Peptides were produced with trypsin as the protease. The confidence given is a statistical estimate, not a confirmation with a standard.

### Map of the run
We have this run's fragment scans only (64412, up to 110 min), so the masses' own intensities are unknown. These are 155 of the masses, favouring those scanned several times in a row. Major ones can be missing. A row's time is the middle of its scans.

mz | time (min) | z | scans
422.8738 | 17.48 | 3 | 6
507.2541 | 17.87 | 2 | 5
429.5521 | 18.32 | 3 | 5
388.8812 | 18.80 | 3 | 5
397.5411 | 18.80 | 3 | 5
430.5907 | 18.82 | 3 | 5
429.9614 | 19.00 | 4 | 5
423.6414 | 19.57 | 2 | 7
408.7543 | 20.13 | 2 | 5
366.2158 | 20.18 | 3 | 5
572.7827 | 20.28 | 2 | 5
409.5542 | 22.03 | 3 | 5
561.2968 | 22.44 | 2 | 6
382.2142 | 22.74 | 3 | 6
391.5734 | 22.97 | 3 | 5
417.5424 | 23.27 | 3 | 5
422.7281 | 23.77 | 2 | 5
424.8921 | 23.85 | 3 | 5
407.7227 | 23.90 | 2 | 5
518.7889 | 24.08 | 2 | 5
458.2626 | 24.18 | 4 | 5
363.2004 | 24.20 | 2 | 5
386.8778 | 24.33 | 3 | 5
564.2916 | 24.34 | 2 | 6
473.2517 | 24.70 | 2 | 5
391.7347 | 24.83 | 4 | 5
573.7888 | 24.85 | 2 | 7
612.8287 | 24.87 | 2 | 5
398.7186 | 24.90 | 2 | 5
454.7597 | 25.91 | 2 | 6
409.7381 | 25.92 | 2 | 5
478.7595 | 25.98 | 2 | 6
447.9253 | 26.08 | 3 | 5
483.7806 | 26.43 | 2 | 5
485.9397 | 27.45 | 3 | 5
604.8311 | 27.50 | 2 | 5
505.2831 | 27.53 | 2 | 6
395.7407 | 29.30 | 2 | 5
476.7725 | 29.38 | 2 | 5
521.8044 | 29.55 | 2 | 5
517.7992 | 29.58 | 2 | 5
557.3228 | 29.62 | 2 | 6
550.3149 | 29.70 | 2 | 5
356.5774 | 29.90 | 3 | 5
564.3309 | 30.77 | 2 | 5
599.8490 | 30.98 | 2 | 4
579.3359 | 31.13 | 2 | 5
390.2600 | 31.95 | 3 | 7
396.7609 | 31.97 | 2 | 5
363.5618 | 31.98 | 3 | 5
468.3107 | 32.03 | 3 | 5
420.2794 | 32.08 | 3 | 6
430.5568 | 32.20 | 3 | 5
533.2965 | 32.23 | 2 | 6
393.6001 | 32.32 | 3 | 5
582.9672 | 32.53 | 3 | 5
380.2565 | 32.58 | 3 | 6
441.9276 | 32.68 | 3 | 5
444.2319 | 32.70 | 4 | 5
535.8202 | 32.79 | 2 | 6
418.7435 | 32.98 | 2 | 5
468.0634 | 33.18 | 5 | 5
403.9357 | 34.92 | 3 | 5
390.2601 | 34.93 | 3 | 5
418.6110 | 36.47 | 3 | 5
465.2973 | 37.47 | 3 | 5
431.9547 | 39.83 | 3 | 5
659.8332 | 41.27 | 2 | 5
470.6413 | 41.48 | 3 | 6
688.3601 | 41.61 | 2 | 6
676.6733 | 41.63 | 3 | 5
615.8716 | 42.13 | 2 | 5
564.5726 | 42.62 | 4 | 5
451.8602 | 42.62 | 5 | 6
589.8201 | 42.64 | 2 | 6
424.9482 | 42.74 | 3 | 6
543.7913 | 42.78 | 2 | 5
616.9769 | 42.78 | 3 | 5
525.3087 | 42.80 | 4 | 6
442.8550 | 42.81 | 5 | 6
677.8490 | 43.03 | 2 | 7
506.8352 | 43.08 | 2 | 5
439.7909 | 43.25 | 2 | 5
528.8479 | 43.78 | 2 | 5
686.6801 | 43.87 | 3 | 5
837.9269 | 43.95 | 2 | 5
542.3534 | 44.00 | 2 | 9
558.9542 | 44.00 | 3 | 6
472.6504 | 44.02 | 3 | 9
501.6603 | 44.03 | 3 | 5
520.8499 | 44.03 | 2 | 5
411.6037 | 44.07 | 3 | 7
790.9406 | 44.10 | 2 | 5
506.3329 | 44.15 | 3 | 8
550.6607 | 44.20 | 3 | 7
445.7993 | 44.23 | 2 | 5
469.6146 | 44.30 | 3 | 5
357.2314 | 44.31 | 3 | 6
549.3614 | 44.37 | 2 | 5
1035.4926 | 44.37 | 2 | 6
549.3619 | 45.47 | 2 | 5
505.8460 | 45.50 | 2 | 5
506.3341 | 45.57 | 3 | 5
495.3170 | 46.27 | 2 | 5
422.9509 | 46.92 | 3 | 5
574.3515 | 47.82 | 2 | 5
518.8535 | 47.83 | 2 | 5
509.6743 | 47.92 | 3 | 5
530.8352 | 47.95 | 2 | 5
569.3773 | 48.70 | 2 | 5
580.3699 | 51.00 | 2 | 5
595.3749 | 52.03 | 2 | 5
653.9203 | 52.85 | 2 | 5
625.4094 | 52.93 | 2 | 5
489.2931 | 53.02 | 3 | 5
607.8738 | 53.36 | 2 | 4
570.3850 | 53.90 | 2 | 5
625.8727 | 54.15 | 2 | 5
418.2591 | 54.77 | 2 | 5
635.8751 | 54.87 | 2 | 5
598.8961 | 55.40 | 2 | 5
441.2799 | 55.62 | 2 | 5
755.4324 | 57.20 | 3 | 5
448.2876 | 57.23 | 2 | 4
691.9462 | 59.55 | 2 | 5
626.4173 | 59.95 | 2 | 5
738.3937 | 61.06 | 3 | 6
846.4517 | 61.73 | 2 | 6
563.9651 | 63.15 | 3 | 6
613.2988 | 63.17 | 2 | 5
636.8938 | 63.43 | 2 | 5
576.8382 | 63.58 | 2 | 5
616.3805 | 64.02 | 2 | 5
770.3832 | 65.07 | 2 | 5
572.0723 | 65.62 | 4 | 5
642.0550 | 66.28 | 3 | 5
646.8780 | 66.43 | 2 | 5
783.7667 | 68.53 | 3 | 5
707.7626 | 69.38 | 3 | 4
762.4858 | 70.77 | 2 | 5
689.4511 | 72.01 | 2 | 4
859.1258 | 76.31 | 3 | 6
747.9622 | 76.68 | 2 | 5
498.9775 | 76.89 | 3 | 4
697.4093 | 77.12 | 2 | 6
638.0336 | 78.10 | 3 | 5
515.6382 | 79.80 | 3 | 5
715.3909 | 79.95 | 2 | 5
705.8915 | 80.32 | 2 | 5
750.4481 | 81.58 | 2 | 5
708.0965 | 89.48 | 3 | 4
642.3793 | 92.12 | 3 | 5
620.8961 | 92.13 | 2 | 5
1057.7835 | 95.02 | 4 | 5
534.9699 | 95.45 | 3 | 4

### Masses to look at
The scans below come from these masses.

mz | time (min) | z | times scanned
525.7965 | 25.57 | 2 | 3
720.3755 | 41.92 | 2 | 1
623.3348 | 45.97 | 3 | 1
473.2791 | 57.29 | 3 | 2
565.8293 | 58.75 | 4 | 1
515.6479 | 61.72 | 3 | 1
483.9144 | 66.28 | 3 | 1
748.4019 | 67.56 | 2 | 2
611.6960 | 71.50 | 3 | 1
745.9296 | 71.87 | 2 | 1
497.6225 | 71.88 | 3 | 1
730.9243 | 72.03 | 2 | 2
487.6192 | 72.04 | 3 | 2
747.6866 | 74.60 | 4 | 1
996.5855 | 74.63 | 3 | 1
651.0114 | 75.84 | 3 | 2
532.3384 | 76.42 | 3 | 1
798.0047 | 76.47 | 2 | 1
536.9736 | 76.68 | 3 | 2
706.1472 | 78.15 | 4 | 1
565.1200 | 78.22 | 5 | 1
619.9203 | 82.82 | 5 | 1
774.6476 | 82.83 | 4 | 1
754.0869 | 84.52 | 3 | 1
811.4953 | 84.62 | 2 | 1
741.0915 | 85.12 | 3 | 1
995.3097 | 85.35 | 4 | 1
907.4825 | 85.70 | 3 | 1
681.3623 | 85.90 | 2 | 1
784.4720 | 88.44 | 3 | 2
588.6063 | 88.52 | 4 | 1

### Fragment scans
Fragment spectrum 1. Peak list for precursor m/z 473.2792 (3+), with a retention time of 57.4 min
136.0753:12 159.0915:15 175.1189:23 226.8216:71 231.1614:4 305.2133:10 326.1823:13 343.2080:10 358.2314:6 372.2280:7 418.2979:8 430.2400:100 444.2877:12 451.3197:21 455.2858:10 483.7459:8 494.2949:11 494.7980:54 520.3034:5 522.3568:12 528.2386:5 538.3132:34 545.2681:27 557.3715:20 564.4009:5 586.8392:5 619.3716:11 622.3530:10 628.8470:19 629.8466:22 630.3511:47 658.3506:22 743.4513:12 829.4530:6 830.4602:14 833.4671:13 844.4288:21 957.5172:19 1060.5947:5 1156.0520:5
Peaks accounted for: 175.1189 = y1+, 343.2080 = y3+, 430.2400 = y4+, 545.2681 = y5+, 658.3506 = y6+, 844.4288 = y7+, 957.5172 = y8+, 231.1614 = b1++, 494.7980 = b5++, 538.3132 = b6++, 586.8392 = b7++, 622.3530 = b8++, 326.1823 = y3-NH3+, 528.2386 = y5-NH3+, 557.3715 = b2-NH3+, 743.4513 = b3-NH3+, 372.2280 = b3-NH3++, 159.0915 = Imm-W, 305.2133 = tag ion
Ranking:
1. (tmtpro)-RLWIDSPAR	99%

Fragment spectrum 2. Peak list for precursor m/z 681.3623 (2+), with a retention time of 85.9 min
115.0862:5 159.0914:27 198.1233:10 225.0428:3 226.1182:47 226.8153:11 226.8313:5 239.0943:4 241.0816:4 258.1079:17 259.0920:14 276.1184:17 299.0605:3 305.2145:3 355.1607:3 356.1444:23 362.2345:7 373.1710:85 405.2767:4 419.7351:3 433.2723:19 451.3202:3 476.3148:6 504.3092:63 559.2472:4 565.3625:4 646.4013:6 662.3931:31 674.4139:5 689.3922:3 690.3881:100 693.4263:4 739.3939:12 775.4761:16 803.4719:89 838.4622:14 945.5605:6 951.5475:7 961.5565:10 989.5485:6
Peaks accounted for: 276.1184 = y2+, 373.1710 = y3+, 559.2472 = y4+, 362.2345 = b1+, 433.2723 = b2+, 504.3092 = b3+, 690.3881 = b4+, 803.4719 = b5+, 989.5485 = b6+, 258.1079 = y2-H2O+, 259.0920 = y2-NH3+, 355.1607 = y3-H2O+, 356.1444 = y3-NH3+, 405.2767 = a2+, 476.3148 = a3+, 662.3931 = a4+, 775.4761 = a5+, 961.5565 = a6+, 198.1233 = internal PQ-CO, 226.1182 = internal PQ, 159.0914 = Imm-W, 305.2145 = tag ion
Ranking:
1. (tmtpro)-GAAWLWPQE	99%

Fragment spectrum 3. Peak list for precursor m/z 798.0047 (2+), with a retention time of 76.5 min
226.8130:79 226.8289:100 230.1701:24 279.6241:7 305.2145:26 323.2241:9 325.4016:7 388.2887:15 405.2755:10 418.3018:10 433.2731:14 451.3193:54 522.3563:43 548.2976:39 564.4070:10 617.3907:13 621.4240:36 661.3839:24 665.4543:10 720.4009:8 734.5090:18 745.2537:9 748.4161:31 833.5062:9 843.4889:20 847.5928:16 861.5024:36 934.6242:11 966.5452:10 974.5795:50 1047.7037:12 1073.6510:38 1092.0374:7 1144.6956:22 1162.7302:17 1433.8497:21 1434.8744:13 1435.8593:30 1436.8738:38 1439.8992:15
Peaks accounted for: 451.3193 = y1+, 522.3563 = y2+, 621.4240 = y3+, 734.5090 = y4+, 847.5928 = y5+, 934.6242 = y6+, 1047.7037 = y7+, 1162.7302 = y8+, 433.2731 = b1+, 548.2976 = b2+, 661.3839 = b3+, 748.4161 = b4+, 861.5024 = b5+, 974.5795 = b6+, 1073.6510 = b7+, 1144.6956 = b8+, 843.4889 = b5-H2O+, 405.2755 = a1+, 833.5062 = a5+, 305.2145 = tag ion
Ranking:
1. (tmtpro)-QDLSLLVAK(tmtpro)	99%

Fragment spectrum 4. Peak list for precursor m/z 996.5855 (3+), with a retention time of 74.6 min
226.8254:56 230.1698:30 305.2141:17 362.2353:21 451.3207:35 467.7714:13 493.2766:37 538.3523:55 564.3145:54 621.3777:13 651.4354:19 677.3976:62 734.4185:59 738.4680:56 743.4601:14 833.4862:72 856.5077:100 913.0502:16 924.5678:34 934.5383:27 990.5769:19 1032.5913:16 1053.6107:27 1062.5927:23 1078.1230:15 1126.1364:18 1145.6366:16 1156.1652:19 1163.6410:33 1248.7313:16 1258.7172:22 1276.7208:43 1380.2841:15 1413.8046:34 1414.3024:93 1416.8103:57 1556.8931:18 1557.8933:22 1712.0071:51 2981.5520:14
Peaks accounted for: 451.3207 = y1+, 538.3523 = y2+, 651.4354 = y3+, 738.4680 = y4+, 924.5678 = y6+, 1053.6107 = y7+, 743.4601 = y8++, 1712.0071 = y10+, 856.5077 = y10++, 913.0502 = y11++, 1078.1230 = y14++, 1156.1652 = y16++, 362.2353 = b1+, 493.2766 = b2+, 564.3145 = b3+, 677.3976 = b4+, 734.4185 = b5+, 833.4862 = b6+, 934.5383 = b7+, 1062.5927 = b8+, 1163.6410 = b9+, 1276.7208 = b10+, 1032.5913 = b14++, 1145.6366 = b9-H2O+, 1258.7172 = b10-H2O+, 1248.7313 = a10+, 990.5769 = precursor-H2O+++, 305.2141 = tag ion
Ranking:
1. (tmtpro)-GMALGVTQTLPEK(tmtpro)ESVSLSK(tmtpro)	90%

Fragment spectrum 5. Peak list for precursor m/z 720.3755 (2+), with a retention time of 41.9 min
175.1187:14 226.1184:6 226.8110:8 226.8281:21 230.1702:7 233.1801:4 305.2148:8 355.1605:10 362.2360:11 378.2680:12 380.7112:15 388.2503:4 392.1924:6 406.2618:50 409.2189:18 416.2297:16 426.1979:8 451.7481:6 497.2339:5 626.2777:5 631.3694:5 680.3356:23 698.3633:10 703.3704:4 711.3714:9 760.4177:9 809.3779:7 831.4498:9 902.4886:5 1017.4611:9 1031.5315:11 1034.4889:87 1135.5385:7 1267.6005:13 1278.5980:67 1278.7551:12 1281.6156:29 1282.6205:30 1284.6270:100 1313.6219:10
Peaks accounted for: 175.1187 = y1+, 409.2189 = y3+, 680.3356 = y6+, 809.3779 = y7+, 1034.4889 = y9+, 406.2618 = b1+, 631.3694 = b3+, 760.4177 = b4+, 831.4498 = b5+, 902.4886 = b6+, 1031.5315 = b7+, 392.1924 = y3-NH3+, 1017.4611 = y9-NH3+, 378.2680 = a1+, 711.3714 = precursor-H2O++, 355.1605 = internal PQE, 426.1979 = internal PQEA, 497.2339 = internal PQEAA, 626.2777 = internal PQEAAE, 305.2148 = tag ion
Ranking:
1. (tmtpro)-TPQEAAEYAR	99%

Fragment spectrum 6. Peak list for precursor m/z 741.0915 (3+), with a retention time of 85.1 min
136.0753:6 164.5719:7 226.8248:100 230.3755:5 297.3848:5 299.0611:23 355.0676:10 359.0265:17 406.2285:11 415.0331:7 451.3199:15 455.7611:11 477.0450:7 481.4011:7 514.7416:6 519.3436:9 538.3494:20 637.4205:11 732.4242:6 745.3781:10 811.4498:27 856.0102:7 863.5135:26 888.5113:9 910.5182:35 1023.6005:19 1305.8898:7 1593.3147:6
Peaks accounted for: 451.3199 = y1+, 538.3494 = y2+, 637.4205 = y3+, 863.5135 = y5+, 519.3436 = b2+, 811.4498 = b4+, 910.5182 = b5+, 1023.6005 = b6+, 136.0753 = Imm-Y
Ranking:
1. (tmtpro)-TLYEVLYATPEVSK(tmtpro)	99%

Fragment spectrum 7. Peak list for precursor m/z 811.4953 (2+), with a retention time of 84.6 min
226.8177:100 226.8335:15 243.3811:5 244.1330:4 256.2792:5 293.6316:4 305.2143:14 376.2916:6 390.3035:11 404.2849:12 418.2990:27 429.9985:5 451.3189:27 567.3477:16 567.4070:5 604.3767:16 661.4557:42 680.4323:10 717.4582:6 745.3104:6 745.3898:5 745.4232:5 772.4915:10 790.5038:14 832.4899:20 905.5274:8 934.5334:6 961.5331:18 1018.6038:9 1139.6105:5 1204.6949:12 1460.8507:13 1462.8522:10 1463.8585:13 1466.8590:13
Peaks accounted for: 451.3189 = y1+, 661.4557 = y3+, 790.5038 = y4+, 905.5274 = y5+, 1018.6038 = y6+, 1204.6949 = y7+, 418.2990 = b1+, 604.3767 = b2+, 717.4582 = b3+, 832.4899 = b4+, 961.5331 = b5+, 772.4915 = y4-H2O+, 390.3035 = a1+, 305.2143 = tag ion
Ranking:
1. (tmtpro)-LWLDEPLK(tmtpro)	99%

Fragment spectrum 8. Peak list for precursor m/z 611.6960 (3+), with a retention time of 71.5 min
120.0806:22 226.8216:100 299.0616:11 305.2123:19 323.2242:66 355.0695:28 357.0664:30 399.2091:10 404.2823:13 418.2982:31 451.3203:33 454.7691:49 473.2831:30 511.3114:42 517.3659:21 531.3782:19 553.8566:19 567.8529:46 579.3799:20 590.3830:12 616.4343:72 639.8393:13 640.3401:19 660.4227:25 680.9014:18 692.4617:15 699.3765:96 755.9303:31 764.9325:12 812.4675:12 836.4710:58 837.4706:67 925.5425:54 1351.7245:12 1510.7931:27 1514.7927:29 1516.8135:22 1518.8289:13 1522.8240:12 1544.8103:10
Peaks accounted for: 451.3203 = y1+, 692.4617 = y3+, 454.7691 = y5++, 511.3114 = y6++, 567.8529 = y7++, 699.3765 = b3+, 812.4675 = b4+, 925.5425 = b5+, 305.2123 = tag ion
Ranking:
1. (tmtpro)-HQEILSEQLK(tmtpro)	95%

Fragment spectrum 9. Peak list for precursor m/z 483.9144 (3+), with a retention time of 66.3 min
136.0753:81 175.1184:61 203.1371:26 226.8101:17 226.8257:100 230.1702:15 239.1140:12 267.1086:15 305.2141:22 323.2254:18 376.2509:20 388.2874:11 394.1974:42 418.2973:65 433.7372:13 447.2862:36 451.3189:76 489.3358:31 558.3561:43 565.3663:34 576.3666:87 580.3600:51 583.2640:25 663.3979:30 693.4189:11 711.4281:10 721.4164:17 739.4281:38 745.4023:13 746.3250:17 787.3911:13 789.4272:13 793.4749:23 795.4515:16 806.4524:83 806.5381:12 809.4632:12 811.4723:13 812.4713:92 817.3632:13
Peaks accounted for: 175.1184 = y1+, 583.2640 = y4+, 746.3250 = y5+, 817.3632 = y6+, 376.2509 = b1+, 447.2862 = b2+, 136.0753 = Imm-Y, 305.2141 = tag ion
Ranking:
1. (tmtpro)-AAWAYYNMR	99%

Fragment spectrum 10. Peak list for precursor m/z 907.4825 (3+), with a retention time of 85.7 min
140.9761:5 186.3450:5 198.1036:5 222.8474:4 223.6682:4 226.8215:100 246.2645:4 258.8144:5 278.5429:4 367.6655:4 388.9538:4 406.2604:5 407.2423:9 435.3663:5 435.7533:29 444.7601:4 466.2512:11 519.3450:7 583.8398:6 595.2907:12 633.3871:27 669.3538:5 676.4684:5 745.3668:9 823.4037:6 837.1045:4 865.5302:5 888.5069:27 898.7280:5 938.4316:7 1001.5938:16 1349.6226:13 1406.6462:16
Peaks accounted for: 466.2512 = y4+, 595.2907 = y5+, 823.4037 = y7+, 938.4316 = y8+, 1349.6226 = y11+, 1406.6462 = y12+, 406.2604 = b1+, 519.3450 = b2+, 633.3871 = b3+, 888.5069 = b6+, 1001.5938 = b7+
Ranking:
1. (tmtpro)-TINPTGIISIGPWQDLDEPHGR	99%

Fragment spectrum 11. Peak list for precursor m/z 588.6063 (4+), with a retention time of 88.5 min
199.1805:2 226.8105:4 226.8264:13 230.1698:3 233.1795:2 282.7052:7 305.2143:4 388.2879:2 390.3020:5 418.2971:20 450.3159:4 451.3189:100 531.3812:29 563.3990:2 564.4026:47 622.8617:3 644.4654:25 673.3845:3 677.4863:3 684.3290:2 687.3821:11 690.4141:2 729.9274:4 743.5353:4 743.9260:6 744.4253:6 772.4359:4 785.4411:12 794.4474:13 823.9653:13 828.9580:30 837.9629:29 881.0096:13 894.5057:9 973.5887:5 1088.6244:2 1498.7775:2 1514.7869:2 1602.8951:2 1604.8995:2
Peaks accounted for: 451.3189 = y1+, 564.4026 = y2+, 282.7052 = y2++, 677.4863 = y3+, 418.2971 = b1+, 531.3812 = b2+, 644.4654 = b3+, 743.5353 = b4+, 973.5887 = b6+, 622.8617 = b8++, 687.3821 = b9++, 743.9260 = b10++, 794.4474 = b11++, 837.9629 = b12++, 894.5057 = b13++, 785.4411 = b11-H2O++, 828.9580 = b12-H2O++, 390.3020 = a1+, 305.2143 = tag ion, 744.4253 = b10++ M+1
Ranking:
1. (tmtpro)-ILLVDDDRELTSLLK(tmtpro)	99%

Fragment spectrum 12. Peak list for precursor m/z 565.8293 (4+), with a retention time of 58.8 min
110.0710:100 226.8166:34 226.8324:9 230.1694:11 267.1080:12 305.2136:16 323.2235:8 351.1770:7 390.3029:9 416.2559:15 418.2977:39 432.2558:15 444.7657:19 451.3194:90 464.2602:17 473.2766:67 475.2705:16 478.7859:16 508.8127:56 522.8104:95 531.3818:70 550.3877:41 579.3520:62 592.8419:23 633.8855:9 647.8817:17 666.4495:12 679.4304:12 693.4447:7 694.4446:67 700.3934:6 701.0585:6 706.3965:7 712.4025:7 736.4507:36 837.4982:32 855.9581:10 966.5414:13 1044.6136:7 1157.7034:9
Peaks accounted for: 451.3194 = y1+, 550.3877 = y2+, 679.4304 = y3+, 736.4507 = y4+, 837.4982 = y5+, 966.5414 = y6+, 418.2977 = b1+, 531.3818 = b2+, 694.4446 = b3+, 416.2559 = b4++, 444.7657 = b5++, 473.2766 = b6++, 1044.6136 = b7+, 522.8104 = b7++, 1157.7034 = b8+, 579.3520 = b8++, 647.8817 = b9++, 432.2558 = b9+++, 712.4025 = b10++, 475.2705 = b10+++, 855.9581 = b13++, 706.3965 = y11-H2O++, 390.3029 = a1+, 666.4495 = a3+, 267.1080 = internal HE, 351.1770 = internal HGGV, 110.0710 = Imm-H, 305.2136 = tag ion
Ranking:
1. (tmtpro)-LLYHGGVIHETGEVK(tmtpro)	99%

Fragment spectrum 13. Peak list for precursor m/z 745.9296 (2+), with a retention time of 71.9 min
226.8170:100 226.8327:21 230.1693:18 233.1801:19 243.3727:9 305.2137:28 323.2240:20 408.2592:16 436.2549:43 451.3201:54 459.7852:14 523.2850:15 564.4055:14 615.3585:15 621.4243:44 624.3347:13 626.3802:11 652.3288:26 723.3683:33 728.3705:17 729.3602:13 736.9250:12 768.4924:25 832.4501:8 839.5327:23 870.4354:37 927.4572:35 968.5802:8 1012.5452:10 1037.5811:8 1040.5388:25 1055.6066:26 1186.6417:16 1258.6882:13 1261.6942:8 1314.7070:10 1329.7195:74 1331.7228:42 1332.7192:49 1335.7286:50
Peaks accounted for: 451.3201 = y1+, 564.4055 = y2+, 621.4243 = y3+, 768.4924 = y4+, 839.5327 = y5+, 968.5802 = y6+, 1055.6066 = y7+, 436.2549 = b1+, 523.2850 = b2+, 652.3288 = b3+, 723.3683 = b4+, 870.4354 = b5+, 927.4572 = b6+, 1040.5388 = b7+, 408.2592 = a1+, 624.3347 = a3+, 1012.5452 = a7+, 736.9250 = precursor-H2O++, 305.2137 = tag ion
Ranking:
1. (tmtpro)-MSEAFGLK(tmtpro)	99%

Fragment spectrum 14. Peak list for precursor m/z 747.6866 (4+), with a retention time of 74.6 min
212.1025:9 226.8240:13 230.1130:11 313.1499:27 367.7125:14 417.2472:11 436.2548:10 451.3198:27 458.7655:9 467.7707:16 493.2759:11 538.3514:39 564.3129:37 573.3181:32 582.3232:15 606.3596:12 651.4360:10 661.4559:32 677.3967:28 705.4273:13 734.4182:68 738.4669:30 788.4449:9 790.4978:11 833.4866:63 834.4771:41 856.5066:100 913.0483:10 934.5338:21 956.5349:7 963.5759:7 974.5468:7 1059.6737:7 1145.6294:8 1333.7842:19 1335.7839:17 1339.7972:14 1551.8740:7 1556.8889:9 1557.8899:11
The same neutral mass as scan 4, in a different charge state and at about the same time. Recurring here: that scan's b6+, b7+, y1+, y2+, y3+, y4+, y10++ and y11++.
Peaks accounted for: 451.3198 = y1+, 538.3514 = y2+, 651.4360 = y3+, 738.4669 = y4+, 856.5066 = y10++, 913.0483 = y11++, 963.5759 = y12++, 493.2759 = b2+, 564.3129 = b3+, 677.3967 = b4+, 734.4182 = b5+, 833.4866 = b6+, 934.5338 = b7+, 1145.6294 = b9-H2O+, 212.1025 = internal TQ-H2O, 230.1130 = internal TQ, 788.4449 = internal PEK(tmtpro)E, 974.5468 = internal PEK(tmtpro)ESV
Ranking:
1. (tmtpro)-GMALGVTQTLPEK(tmtpro)ESVSLSK(tmtpro)	99%
Probable second peptide in the scan: (tmtpro)-MGLVEPLK(tmtpro)/2 at m/z 747.96, with 606.3596 = b3+, 661.4559 = y3+, 705.4273 = b4+, 790.4978 = y4+, 1059.6737 = y7+

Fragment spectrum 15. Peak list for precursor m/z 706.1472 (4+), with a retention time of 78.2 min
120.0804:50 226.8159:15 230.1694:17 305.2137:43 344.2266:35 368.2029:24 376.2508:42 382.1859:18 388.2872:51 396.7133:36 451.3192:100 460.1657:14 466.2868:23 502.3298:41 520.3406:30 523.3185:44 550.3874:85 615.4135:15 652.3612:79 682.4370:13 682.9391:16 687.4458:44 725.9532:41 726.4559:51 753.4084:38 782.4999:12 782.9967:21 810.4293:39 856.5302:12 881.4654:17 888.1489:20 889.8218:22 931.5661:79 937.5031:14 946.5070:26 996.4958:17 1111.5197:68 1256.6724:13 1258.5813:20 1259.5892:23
Peaks accounted for: 451.3192 = y1+, 550.3874 = y2+, 687.4458 = y3+, 344.2266 = y3++, 931.5661 = y5+, 466.2868 = y5++, 682.4370 = y6++, 725.9532 = y7++, 782.4999 = y8++, 376.2508 = b1+, 523.3185 = b2+, 652.3612 = b3+, 753.4084 = b4+, 810.4293 = b5+, 881.4654 = b6+, 996.4958 = b7+, 1111.5197 = b8+, 1258.5813 = b9+, 382.1859 = internal PFH, 502.3298 = internal SK(tmtpro)-H2O, 520.3406 = internal SK(tmtpro), 120.0804 = Imm-F, 305.2137 = tag ion, 682.9391 = y6++ M+1, 726.4559 = y7++ M+1, 782.9967 = y8++ M+1, 1259.5892 = b9+ M+1
Ranking:
1. (tmtpro)-AFETGADDFISK(tmtpro)PFHVK(tmtpro)	99%

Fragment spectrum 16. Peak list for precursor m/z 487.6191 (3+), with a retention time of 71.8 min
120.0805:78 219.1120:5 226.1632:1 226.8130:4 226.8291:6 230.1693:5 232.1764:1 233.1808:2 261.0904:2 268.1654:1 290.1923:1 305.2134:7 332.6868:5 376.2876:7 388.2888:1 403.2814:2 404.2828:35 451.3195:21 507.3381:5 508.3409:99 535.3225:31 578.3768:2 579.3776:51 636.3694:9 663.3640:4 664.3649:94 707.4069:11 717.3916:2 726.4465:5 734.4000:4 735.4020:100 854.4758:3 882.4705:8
Peaks accounted for: 451.3195 = y1+, 226.1632 = y1++, 508.3409 = y2+, 579.3776 = y3+, 290.1923 = y3++, 726.4465 = y4+, 404.2828 = b1+, 535.3225 = b2+, 664.3649 = b3+, 735.4020 = b4+, 882.4705 = b5+, 717.3916 = b4-H2O+, 376.2876 = a1+, 636.3694 = a3+, 707.4069 = a4+, 854.4758 = a5+, 219.1120 = internal AF, 261.0904 = internal ME, 120.0805 = Imm-F, 305.2134 = tag ion
Ranking:
1. (tmtpro)-VMEAFAGK(tmtpro)	99%

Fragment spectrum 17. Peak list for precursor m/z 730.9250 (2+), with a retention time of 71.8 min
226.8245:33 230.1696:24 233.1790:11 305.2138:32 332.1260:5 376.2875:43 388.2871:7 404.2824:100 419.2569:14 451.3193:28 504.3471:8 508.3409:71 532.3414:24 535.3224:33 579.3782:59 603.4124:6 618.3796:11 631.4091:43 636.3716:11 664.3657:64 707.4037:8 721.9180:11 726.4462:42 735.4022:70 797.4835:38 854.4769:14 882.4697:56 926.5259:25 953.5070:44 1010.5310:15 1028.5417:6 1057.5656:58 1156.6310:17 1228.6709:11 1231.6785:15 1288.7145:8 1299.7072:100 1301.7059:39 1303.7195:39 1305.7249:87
The same neutral mass as scan 16, at another charge and at about the same time. The peaks in common include that scan's b2+, b3+, b4+, b5+, y1+, y2+, y3+ and y4+.
Peaks accounted for: 451.3193 = y1+, 508.3409 = y2+, 579.3782 = y3+, 726.4462 = y4+, 797.4835 = y5+, 926.5259 = y6+, 1057.5656 = y7+, 404.2824 = b1+, 535.3224 = b2+, 664.3657 = b3+, 735.4022 = b4+, 882.4697 = b5+, 953.5070 = b6+, 1010.5310 = b7+, 376.2875 = a1+, 636.3716 = a3+, 707.4037 = a4+, 854.4769 = a5+, 721.9180 = precursor-H2O++, 332.1260 = internal MEA, 305.2138 = tag ion
Ranking:
1. (tmtpro)-VMEAFAGK(tmtpro)	99%

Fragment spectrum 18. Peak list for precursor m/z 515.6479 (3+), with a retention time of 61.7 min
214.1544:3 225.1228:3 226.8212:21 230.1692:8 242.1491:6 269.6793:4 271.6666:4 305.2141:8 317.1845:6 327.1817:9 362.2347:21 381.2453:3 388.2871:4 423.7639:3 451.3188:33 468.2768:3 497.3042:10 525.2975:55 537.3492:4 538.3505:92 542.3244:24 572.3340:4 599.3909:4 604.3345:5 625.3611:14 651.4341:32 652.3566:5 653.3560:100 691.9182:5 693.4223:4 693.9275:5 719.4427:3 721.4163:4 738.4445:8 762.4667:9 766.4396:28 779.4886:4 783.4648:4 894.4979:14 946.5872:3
Peaks accounted for: 451.3188 = y1+, 538.3505 = y2+, 269.6793 = y2++, 651.4341 = y3+, 779.4886 = y4+, 362.2347 = b1+, 525.2975 = b2+, 653.3560 = b3+, 766.4396 = b4+, 894.4979 = b5+, 762.4667 = y4-NH3+, 381.2453 = y4-H2O++, 497.3042 = a2+, 625.3611 = a3+, 738.4445 = a4+, 214.1544 = internal QL-CO, 242.1491 = internal QL, 305.2141 = tag ion
Ranking:
1. (tmtpro)-GYQLQISK(tmtpro)	99%

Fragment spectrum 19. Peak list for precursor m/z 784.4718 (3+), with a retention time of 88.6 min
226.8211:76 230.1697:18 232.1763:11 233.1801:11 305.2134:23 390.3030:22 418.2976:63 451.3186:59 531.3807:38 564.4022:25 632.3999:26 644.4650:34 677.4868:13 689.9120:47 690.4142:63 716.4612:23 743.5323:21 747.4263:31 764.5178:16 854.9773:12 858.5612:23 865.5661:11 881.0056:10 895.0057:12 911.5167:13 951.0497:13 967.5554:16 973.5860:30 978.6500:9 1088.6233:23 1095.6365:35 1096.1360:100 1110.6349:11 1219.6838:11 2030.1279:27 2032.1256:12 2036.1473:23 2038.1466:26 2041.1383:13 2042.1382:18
Same neutral mass as scan 11, at another charge and at about the same time. The peaks in common include scan 11's b1+, b2+, b3+, b4+, b6+, y1+, y2+ and y3+.
Peaks accounted for: 451.3186 = y1+, 564.4022 = y2+, 677.4868 = y3+, 764.5178 = y4+, 865.5661 = y5+, 978.6500 = y6+, 632.3999 = y8++, 689.9120 = y9++, 747.4263 = y10++, 967.5554 = y14++, 418.2976 = b1+, 531.3807 = b2+, 644.4650 = b3+, 743.5323 = b4+, 858.5612 = b5+, 973.5860 = b6+, 951.0497 = b14++, 390.3030 = a1+, 305.2134 = tag ion, 690.4142 = y9++ M+1
Ranking:
1. (tmtpro)-ILLVDDDRELTSLLK(tmtpro)	99%

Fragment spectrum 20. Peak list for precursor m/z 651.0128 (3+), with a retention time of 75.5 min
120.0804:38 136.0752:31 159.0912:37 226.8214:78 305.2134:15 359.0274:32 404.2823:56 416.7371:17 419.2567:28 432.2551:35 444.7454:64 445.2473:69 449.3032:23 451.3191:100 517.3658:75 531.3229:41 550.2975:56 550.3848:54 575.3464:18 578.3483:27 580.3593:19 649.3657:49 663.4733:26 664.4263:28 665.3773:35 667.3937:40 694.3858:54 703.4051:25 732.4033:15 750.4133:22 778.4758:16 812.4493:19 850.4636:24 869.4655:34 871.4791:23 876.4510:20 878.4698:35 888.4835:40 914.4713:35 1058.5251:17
Peaks accounted for: 432.2551 = y4+, 531.3229 = y5+, 694.3858 = y6+, 914.4713 = y8+, 1058.5251 = y10+, 404.2823 = b1+, 517.3658 = b2+, 778.4758 = b4+, 120.0804 = Imm-F, 136.0752 = Imm-Y, 305.2134 = tag ion
Ranking:
1. (tmtpro)-VLFNN(deam)GSGYYVGTVR	90%

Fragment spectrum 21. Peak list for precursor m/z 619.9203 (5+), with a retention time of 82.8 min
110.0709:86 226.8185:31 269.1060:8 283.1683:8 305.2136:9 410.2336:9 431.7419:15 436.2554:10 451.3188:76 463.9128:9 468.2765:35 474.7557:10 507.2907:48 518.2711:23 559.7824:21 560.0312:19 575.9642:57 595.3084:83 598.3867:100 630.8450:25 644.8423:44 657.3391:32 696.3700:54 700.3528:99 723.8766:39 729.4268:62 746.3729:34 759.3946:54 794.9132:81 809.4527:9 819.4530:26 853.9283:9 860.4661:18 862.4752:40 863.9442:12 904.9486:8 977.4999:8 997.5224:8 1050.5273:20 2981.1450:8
Peaks accounted for: 451.3188 = y1+, 598.3867 = y2+, 729.4268 = y3+, 860.4661 = y4+, 997.5224 = y5+, 853.9283 = y12++, 410.2336 = b5++, 474.7557 = b6++, 518.2711 = b7++, 595.3084 = b9++, 644.8423 = b10++, 723.8766 = b12++, 759.3946 = b13++, 794.9132 = b14++, 575.9642 = b15+++, 657.3391 = b17+++, 700.3528 = b18+++, 269.1060 = internal HM, 110.0709 = Imm-H, 305.2136 = tag ion
Ranking:
1. (tmtpro)-VGSRDESPGVTGAAHMLEHMMFK(tmtpro)	99%
Probable second peptide in the scan: (tmtpro)-YPMLADPTFQLTR/3 at m/z 619.67, with 696.3700 = b3+, 809.4527 = b4+, 862.4752 = y7+, 977.4999 = y8+

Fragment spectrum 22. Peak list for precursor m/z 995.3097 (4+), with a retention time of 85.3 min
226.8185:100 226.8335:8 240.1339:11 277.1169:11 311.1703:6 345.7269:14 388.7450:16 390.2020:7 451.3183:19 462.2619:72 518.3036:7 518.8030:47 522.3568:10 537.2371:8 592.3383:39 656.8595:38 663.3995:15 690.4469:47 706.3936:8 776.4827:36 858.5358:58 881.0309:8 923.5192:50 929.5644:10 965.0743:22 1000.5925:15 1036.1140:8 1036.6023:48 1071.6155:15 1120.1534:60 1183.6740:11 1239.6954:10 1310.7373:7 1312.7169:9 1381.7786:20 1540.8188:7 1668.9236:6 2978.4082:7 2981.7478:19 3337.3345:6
Peaks accounted for: 451.3183 = y1+, 522.3568 = y2+, 690.4469 = y4+, 345.7269 = y4++, 858.5358 = y6+, 929.5644 = y7+, 881.0309 = y12++, 965.0743 = y14++, 1036.1140 = y16++, 1071.6155 = y17++, 1120.1534 = y18++, 663.3995 = b4+, 776.4827 = b5+, 923.5192 = b6+, 1036.6023 = b7+, 1183.6740 = b8+, 1312.7169 = b9+, 1540.8188 = b11+, 592.3383 = y10-NH3++, 1310.7373 = y11-H2O+, 240.1339 = internal AAP, 277.1169 = internal FE, 311.1703 = internal AAPA, 390.2020 = internal IFE, 537.2371 = internal M(ox)IFE
Ranking:
1. (tmtpro)-TGSLIM(ox)IFEVEGAAPAAAPAK(tmtpro)QEAAAPAPAAK(tmtpro)	99%

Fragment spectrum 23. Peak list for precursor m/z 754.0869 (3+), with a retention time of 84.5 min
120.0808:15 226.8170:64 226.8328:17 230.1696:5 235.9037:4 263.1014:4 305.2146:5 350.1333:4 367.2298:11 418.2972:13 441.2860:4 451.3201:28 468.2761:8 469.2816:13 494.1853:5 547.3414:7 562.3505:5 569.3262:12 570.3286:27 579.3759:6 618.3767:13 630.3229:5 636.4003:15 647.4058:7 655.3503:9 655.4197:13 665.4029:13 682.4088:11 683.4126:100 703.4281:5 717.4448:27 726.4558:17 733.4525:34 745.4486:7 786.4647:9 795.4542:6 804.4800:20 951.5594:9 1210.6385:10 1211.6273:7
Peaks accounted for: -
Ranking: none found

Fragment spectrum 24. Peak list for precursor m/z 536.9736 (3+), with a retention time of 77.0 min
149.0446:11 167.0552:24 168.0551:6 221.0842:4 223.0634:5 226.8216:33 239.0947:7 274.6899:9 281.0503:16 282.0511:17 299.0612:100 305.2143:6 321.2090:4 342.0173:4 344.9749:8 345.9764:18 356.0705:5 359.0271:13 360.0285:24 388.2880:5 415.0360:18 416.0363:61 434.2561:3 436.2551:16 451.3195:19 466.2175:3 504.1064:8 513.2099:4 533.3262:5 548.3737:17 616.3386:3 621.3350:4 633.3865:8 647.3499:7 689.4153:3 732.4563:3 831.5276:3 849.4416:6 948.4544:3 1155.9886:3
Peaks accounted for: 451.3195 = y1+, 548.3737 = y2+, 274.6899 = y2++, 436.2551 = b1+, 647.3499 = b3+, 948.4544 = b5+, 305.2143 = tag ion
Ranking:
1. (tmtpro)-MPNWDLPK(tmtpro)	90%

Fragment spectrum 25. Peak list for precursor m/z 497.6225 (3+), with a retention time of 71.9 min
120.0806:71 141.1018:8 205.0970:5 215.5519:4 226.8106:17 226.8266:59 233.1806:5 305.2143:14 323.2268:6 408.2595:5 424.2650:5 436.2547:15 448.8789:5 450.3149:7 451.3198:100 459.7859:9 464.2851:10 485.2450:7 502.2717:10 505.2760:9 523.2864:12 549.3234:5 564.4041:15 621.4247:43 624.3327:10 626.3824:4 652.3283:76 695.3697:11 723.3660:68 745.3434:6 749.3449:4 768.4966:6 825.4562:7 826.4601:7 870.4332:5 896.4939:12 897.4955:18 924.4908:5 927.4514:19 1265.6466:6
The same neutral mass as scan 13, at another charge and at about the same time. The peaks in common include scan 13's b3+, b4+, b5+, b6+, y1+, y2+, y3+ and y4+.
Peaks accounted for: 451.3198 = y1+, 564.4041 = y2+, 621.4247 = y3+, 768.4966 = y4+, 436.2547 = b1+, 523.2864 = b2+, 652.3283 = b3+, 723.3660 = b4+, 870.4332 = b5+, 927.4514 = b6+, 505.2760 = b2-H2O+, 408.2595 = a1+, 624.3327 = a3+, 695.3697 = a4+, 205.0970 = internal FG, 120.0806 = Imm-F, 305.2143 = tag ion
Ranking:
1. (tmtpro)-MSEAFGLK(tmtpro)	99%

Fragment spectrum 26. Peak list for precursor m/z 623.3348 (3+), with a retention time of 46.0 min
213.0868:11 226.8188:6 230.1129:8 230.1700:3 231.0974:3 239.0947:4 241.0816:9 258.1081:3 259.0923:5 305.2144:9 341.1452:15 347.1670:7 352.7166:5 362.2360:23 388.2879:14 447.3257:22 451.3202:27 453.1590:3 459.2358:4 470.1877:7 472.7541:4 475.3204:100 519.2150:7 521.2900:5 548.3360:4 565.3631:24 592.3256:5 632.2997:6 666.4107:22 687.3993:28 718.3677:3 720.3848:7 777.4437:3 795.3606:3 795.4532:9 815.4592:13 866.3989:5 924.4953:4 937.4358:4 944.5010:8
Peaks accounted for: 451.3202 = y1+, 565.3631 = y2+, 666.4107 = y3+, 795.4532 = y4+, 924.4953 = y5+, 362.2360 = b1+, 475.3204 = b2+, 687.3993 = b4+, 815.4592 = b5+, 944.5010 = b6+, 548.3360 = y2-NH3+, 777.4437 = y4-H2O+, 447.3257 = a2+, 213.0868 = internal PD, 230.1129 = internal QE-CO, 231.0974 = internal ET, 241.0816 = internal EE-H2O, 258.1081 = internal QE, 259.0923 = internal EE, 341.1452 = internal PDQ, 470.1877 = internal PDQE, 305.2144 = tag ion
Ranking:
1. (tmtpro)-GIPDQEEETNK(tmtpro)	99%

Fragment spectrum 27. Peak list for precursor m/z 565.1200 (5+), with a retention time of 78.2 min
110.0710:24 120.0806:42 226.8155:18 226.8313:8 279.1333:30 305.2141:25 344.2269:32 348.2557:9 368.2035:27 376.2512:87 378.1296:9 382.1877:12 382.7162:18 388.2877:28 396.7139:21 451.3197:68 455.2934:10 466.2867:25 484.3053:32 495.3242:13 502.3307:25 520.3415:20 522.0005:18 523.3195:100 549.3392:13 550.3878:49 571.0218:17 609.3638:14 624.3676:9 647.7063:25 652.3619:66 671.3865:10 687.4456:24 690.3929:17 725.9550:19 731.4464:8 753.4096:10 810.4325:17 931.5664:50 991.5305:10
The same neutral mass as scan 15, in a different charge state and at about the same time. Recurring here: that scan's b5+, y1+, y2+, y3+, y3++, y5+, y5++ and y7++.
Peaks accounted for: 451.3197 = y1+, 550.3878 = y2+, 687.4456 = y3+, 344.2269 = y3++, 931.5664 = y5+, 466.2867 = y5++, 455.2934 = y6+++, 725.9550 = y7++, 484.3053 = y7+++, 522.0005 = y8+++, 571.0218 = y9+++, 609.3638 = y10+++, 647.7063 = y11+++, 671.3865 = y12+++, 690.3929 = y13+++, 376.2512 = b1+, 523.3195 = b2+, 652.3619 = b3+, 753.4096 = b4+, 810.4325 = b5+, 348.2557 = a1+, 495.3242 = a2+, 624.3676 = a3+, 378.1296 = internal DDF, 382.1877 = internal PFH, 502.3307 = internal SK(tmtpro)-H2O, 520.3415 = internal SK(tmtpro), 110.0710 = Imm-H, 120.0806 = Imm-F, 305.2141 = tag ion
Ranking:
1. (tmtpro)-AFETGADDFISK(tmtpro)PFHVK(tmtpro)	99%

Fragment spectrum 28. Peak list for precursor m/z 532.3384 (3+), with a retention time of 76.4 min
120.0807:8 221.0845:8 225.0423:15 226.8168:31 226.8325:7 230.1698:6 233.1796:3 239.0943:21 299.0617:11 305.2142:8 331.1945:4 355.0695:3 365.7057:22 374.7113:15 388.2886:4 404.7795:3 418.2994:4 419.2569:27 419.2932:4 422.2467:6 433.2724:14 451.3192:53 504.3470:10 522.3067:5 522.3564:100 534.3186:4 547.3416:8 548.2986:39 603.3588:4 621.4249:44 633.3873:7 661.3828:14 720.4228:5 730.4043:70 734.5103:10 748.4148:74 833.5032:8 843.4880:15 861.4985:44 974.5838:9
The same neutral mass as scan 3, in a different charge state and at about the same time. Shared peaks include scan 3's b3+, b4+, b5+, b6+, y1+, y2+, y3+ and y4+.
Peaks accounted for: 451.3192 = y1+, 522.3564 = y2+, 621.4249 = y3+, 734.5103 = y4+, 433.2724 = b1+, 548.2986 = b2+, 661.3828 = b3+, 748.4148 = b4+, 861.4985 = b5+, 974.5838 = b6+, 504.3470 = y2-H2O+, 730.4043 = b4-H2O+, 843.4880 = b5-H2O+, 633.3873 = a3+, 720.4228 = a4+, 833.5032 = a5+, 305.2142 = tag ion
Ranking:
1. (tmtpro)-QDLSLLVAK(tmtpro)	99%

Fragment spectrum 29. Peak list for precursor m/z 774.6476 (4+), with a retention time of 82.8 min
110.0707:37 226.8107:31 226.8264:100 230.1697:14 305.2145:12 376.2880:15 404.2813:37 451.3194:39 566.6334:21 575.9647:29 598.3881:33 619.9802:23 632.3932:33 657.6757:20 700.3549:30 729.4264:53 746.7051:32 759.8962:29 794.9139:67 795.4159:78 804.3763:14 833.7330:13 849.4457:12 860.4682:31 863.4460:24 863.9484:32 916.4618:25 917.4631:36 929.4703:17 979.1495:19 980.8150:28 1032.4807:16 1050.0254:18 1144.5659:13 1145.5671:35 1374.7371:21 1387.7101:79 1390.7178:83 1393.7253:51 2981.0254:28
Same neutral mass as scan 21, at another charge and at about the same time. Shared peaks include that scan's b14++, b15+++, b18+++, y1+, y2+, y3+ and y4+.
Peaks accounted for: 451.3194 = y1+, 598.3881 = y2+, 729.4264 = y3+, 860.4682 = y4+, 404.2813 = b1+, 794.9139 = b14++, 863.4460 = b15++, 575.9647 = b15+++, 1050.0254 = b18++, 700.3549 = b18+++, 376.2880 = a1+, 110.0707 = Imm-H, 305.2145 = tag ion, 795.4159 = b14++ M+1, 863.9484 = b15++ M+1
Ranking:
1. (tmtpro)-VGSRDESPGVTGAAHMLEHMMFK(tmtpro)	90%

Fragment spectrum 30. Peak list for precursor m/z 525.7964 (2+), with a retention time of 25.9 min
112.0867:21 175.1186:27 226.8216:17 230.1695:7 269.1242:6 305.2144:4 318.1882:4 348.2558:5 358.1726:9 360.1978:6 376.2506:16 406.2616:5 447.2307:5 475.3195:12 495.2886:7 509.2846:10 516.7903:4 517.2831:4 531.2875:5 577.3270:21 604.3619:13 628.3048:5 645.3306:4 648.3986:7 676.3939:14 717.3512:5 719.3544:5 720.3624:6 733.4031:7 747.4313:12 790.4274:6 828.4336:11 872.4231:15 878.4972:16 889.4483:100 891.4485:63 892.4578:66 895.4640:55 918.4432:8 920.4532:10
Peaks accounted for: 175.1186 = y1+, 531.2875 = y5+, 645.3306 = y6+, 406.2616 = b1+, 577.3270 = b3+, 676.3939 = b4+, 747.4313 = b5+, 358.1726 = y3-NH3+, 628.3048 = y6-NH3+, 648.3986 = a4+, 516.7903 = precursor-H2O++, 517.2831 = precursor-NH3++, 112.0867 = Imm-R-NH3, 305.2144 = tag ion
Ranking:
1. (tmtpro)-TNGVAER	99%

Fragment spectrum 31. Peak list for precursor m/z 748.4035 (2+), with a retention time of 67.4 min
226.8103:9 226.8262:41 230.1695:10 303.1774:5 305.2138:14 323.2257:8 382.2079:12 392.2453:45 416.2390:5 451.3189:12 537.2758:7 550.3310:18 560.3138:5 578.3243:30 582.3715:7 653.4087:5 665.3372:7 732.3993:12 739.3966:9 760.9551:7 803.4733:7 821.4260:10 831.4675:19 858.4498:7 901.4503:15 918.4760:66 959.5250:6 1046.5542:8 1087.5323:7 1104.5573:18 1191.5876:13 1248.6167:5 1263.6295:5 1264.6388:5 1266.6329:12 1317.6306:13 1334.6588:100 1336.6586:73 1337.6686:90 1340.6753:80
Peaks accounted for: 303.1774 = y3+, 537.2758 = y5+, 665.3372 = y6+, 821.4260 = y8+, 918.4760 = y9+, 1104.5573 = y10+, 392.2453 = b1+, 578.3243 = b2+, 732.3993 = b4+, 831.4675 = b5+, 959.5250 = b6+, 1046.5542 = b7+, 901.4503 = y9-NH3+, 1087.5323 = y10-NH3+, 560.3138 = b2-H2O+, 550.3310 = a2+, 803.4733 = a5+, 739.3966 = precursor-H2O++, 382.2079 = internal PGVQ, 305.2138 = tag ion
Ranking:
1. (tmtpro)-SWPGVQSFAGR	99%

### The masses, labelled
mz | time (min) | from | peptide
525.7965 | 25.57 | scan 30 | (tmtpro)-TNGVAER
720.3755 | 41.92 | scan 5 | (tmtpro)-TPQEAAEYAR
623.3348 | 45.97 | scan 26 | (tmtpro)-GIPDQEEETNK(tmtpro)
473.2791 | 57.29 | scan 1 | (tmtpro)-RLWIDSPAR
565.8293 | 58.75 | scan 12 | (tmtpro)-LLYHGGVIHETGEVK(tmtpro)
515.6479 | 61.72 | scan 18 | (tmtpro)-GYQLQISK(tmtpro)
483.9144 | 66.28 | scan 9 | (tmtpro)-AAWAYYNMR
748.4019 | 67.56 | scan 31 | (tmtpro)-SWPGVQSFAGR
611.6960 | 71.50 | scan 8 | (tmtpro)-HQEILSEQLK(tmtpro)
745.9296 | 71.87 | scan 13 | (tmtpro)-MSEAFGLK(tmtpro)
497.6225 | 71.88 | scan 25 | (tmtpro)-MSEAFGLK(tmtpro)
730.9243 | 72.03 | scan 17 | (tmtpro)-VMEAFAGK(tmtpro)
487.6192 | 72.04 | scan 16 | (tmtpro)-VMEAFAGK(tmtpro)
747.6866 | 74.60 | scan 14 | (tmtpro)-GMALGVTQTLPEK(tmtpro)ESVSLSK(tmtpro)
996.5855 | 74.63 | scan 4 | (tmtpro)-GMALGVTQTLPEK(tmtpro)ESVSLSK(tmtpro)
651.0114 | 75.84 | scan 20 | (tmtpro)-VLFNN(deam)GSGYYVGTVR
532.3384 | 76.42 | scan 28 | (tmtpro)-QDLSLLVAK(tmtpro)
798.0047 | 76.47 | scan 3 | (tmtpro)-QDLSLLVAK(tmtpro)
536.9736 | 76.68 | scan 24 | (tmtpro)-MPNWDLPK(tmtpro)
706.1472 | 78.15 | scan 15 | (tmtpro)-AFETGADDFISK(tmtpro)PFHVK(tmtpro)
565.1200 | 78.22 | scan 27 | (tmtpro)-AFETGADDFISK(tmtpro)PFHVK(tmtpro)
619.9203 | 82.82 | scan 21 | (tmtpro)-VGSRDESPGVTGAAHMLEHMMFK(tmtpro)
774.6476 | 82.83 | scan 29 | (tmtpro)-VGSRDESPGVTGAAHMLEHMMFK(tmtpro)
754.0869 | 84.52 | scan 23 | unlabelled
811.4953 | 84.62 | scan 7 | (tmtpro)-LWLDEPLK(tmtpro)
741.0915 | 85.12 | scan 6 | (tmtpro)-TLYEVLYATPEVSK(tmtpro)
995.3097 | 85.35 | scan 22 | (tmtpro)-TGSLIM(ox)IFEVEGAAPAAAPAK(tmtpro)QEAAAPAPAAK(tmtpro)
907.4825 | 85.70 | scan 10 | (tmtpro)-TINPTGIISIGPWQDLDEPHGR
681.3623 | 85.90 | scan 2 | (tmtpro)-GAAWLWPQE
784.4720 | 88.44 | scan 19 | (tmtpro)-ILLVDDDRELTSLLK(tmtpro)
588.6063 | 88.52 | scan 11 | (tmtpro)-ILLVDDDRELTSLLK(tmtpro)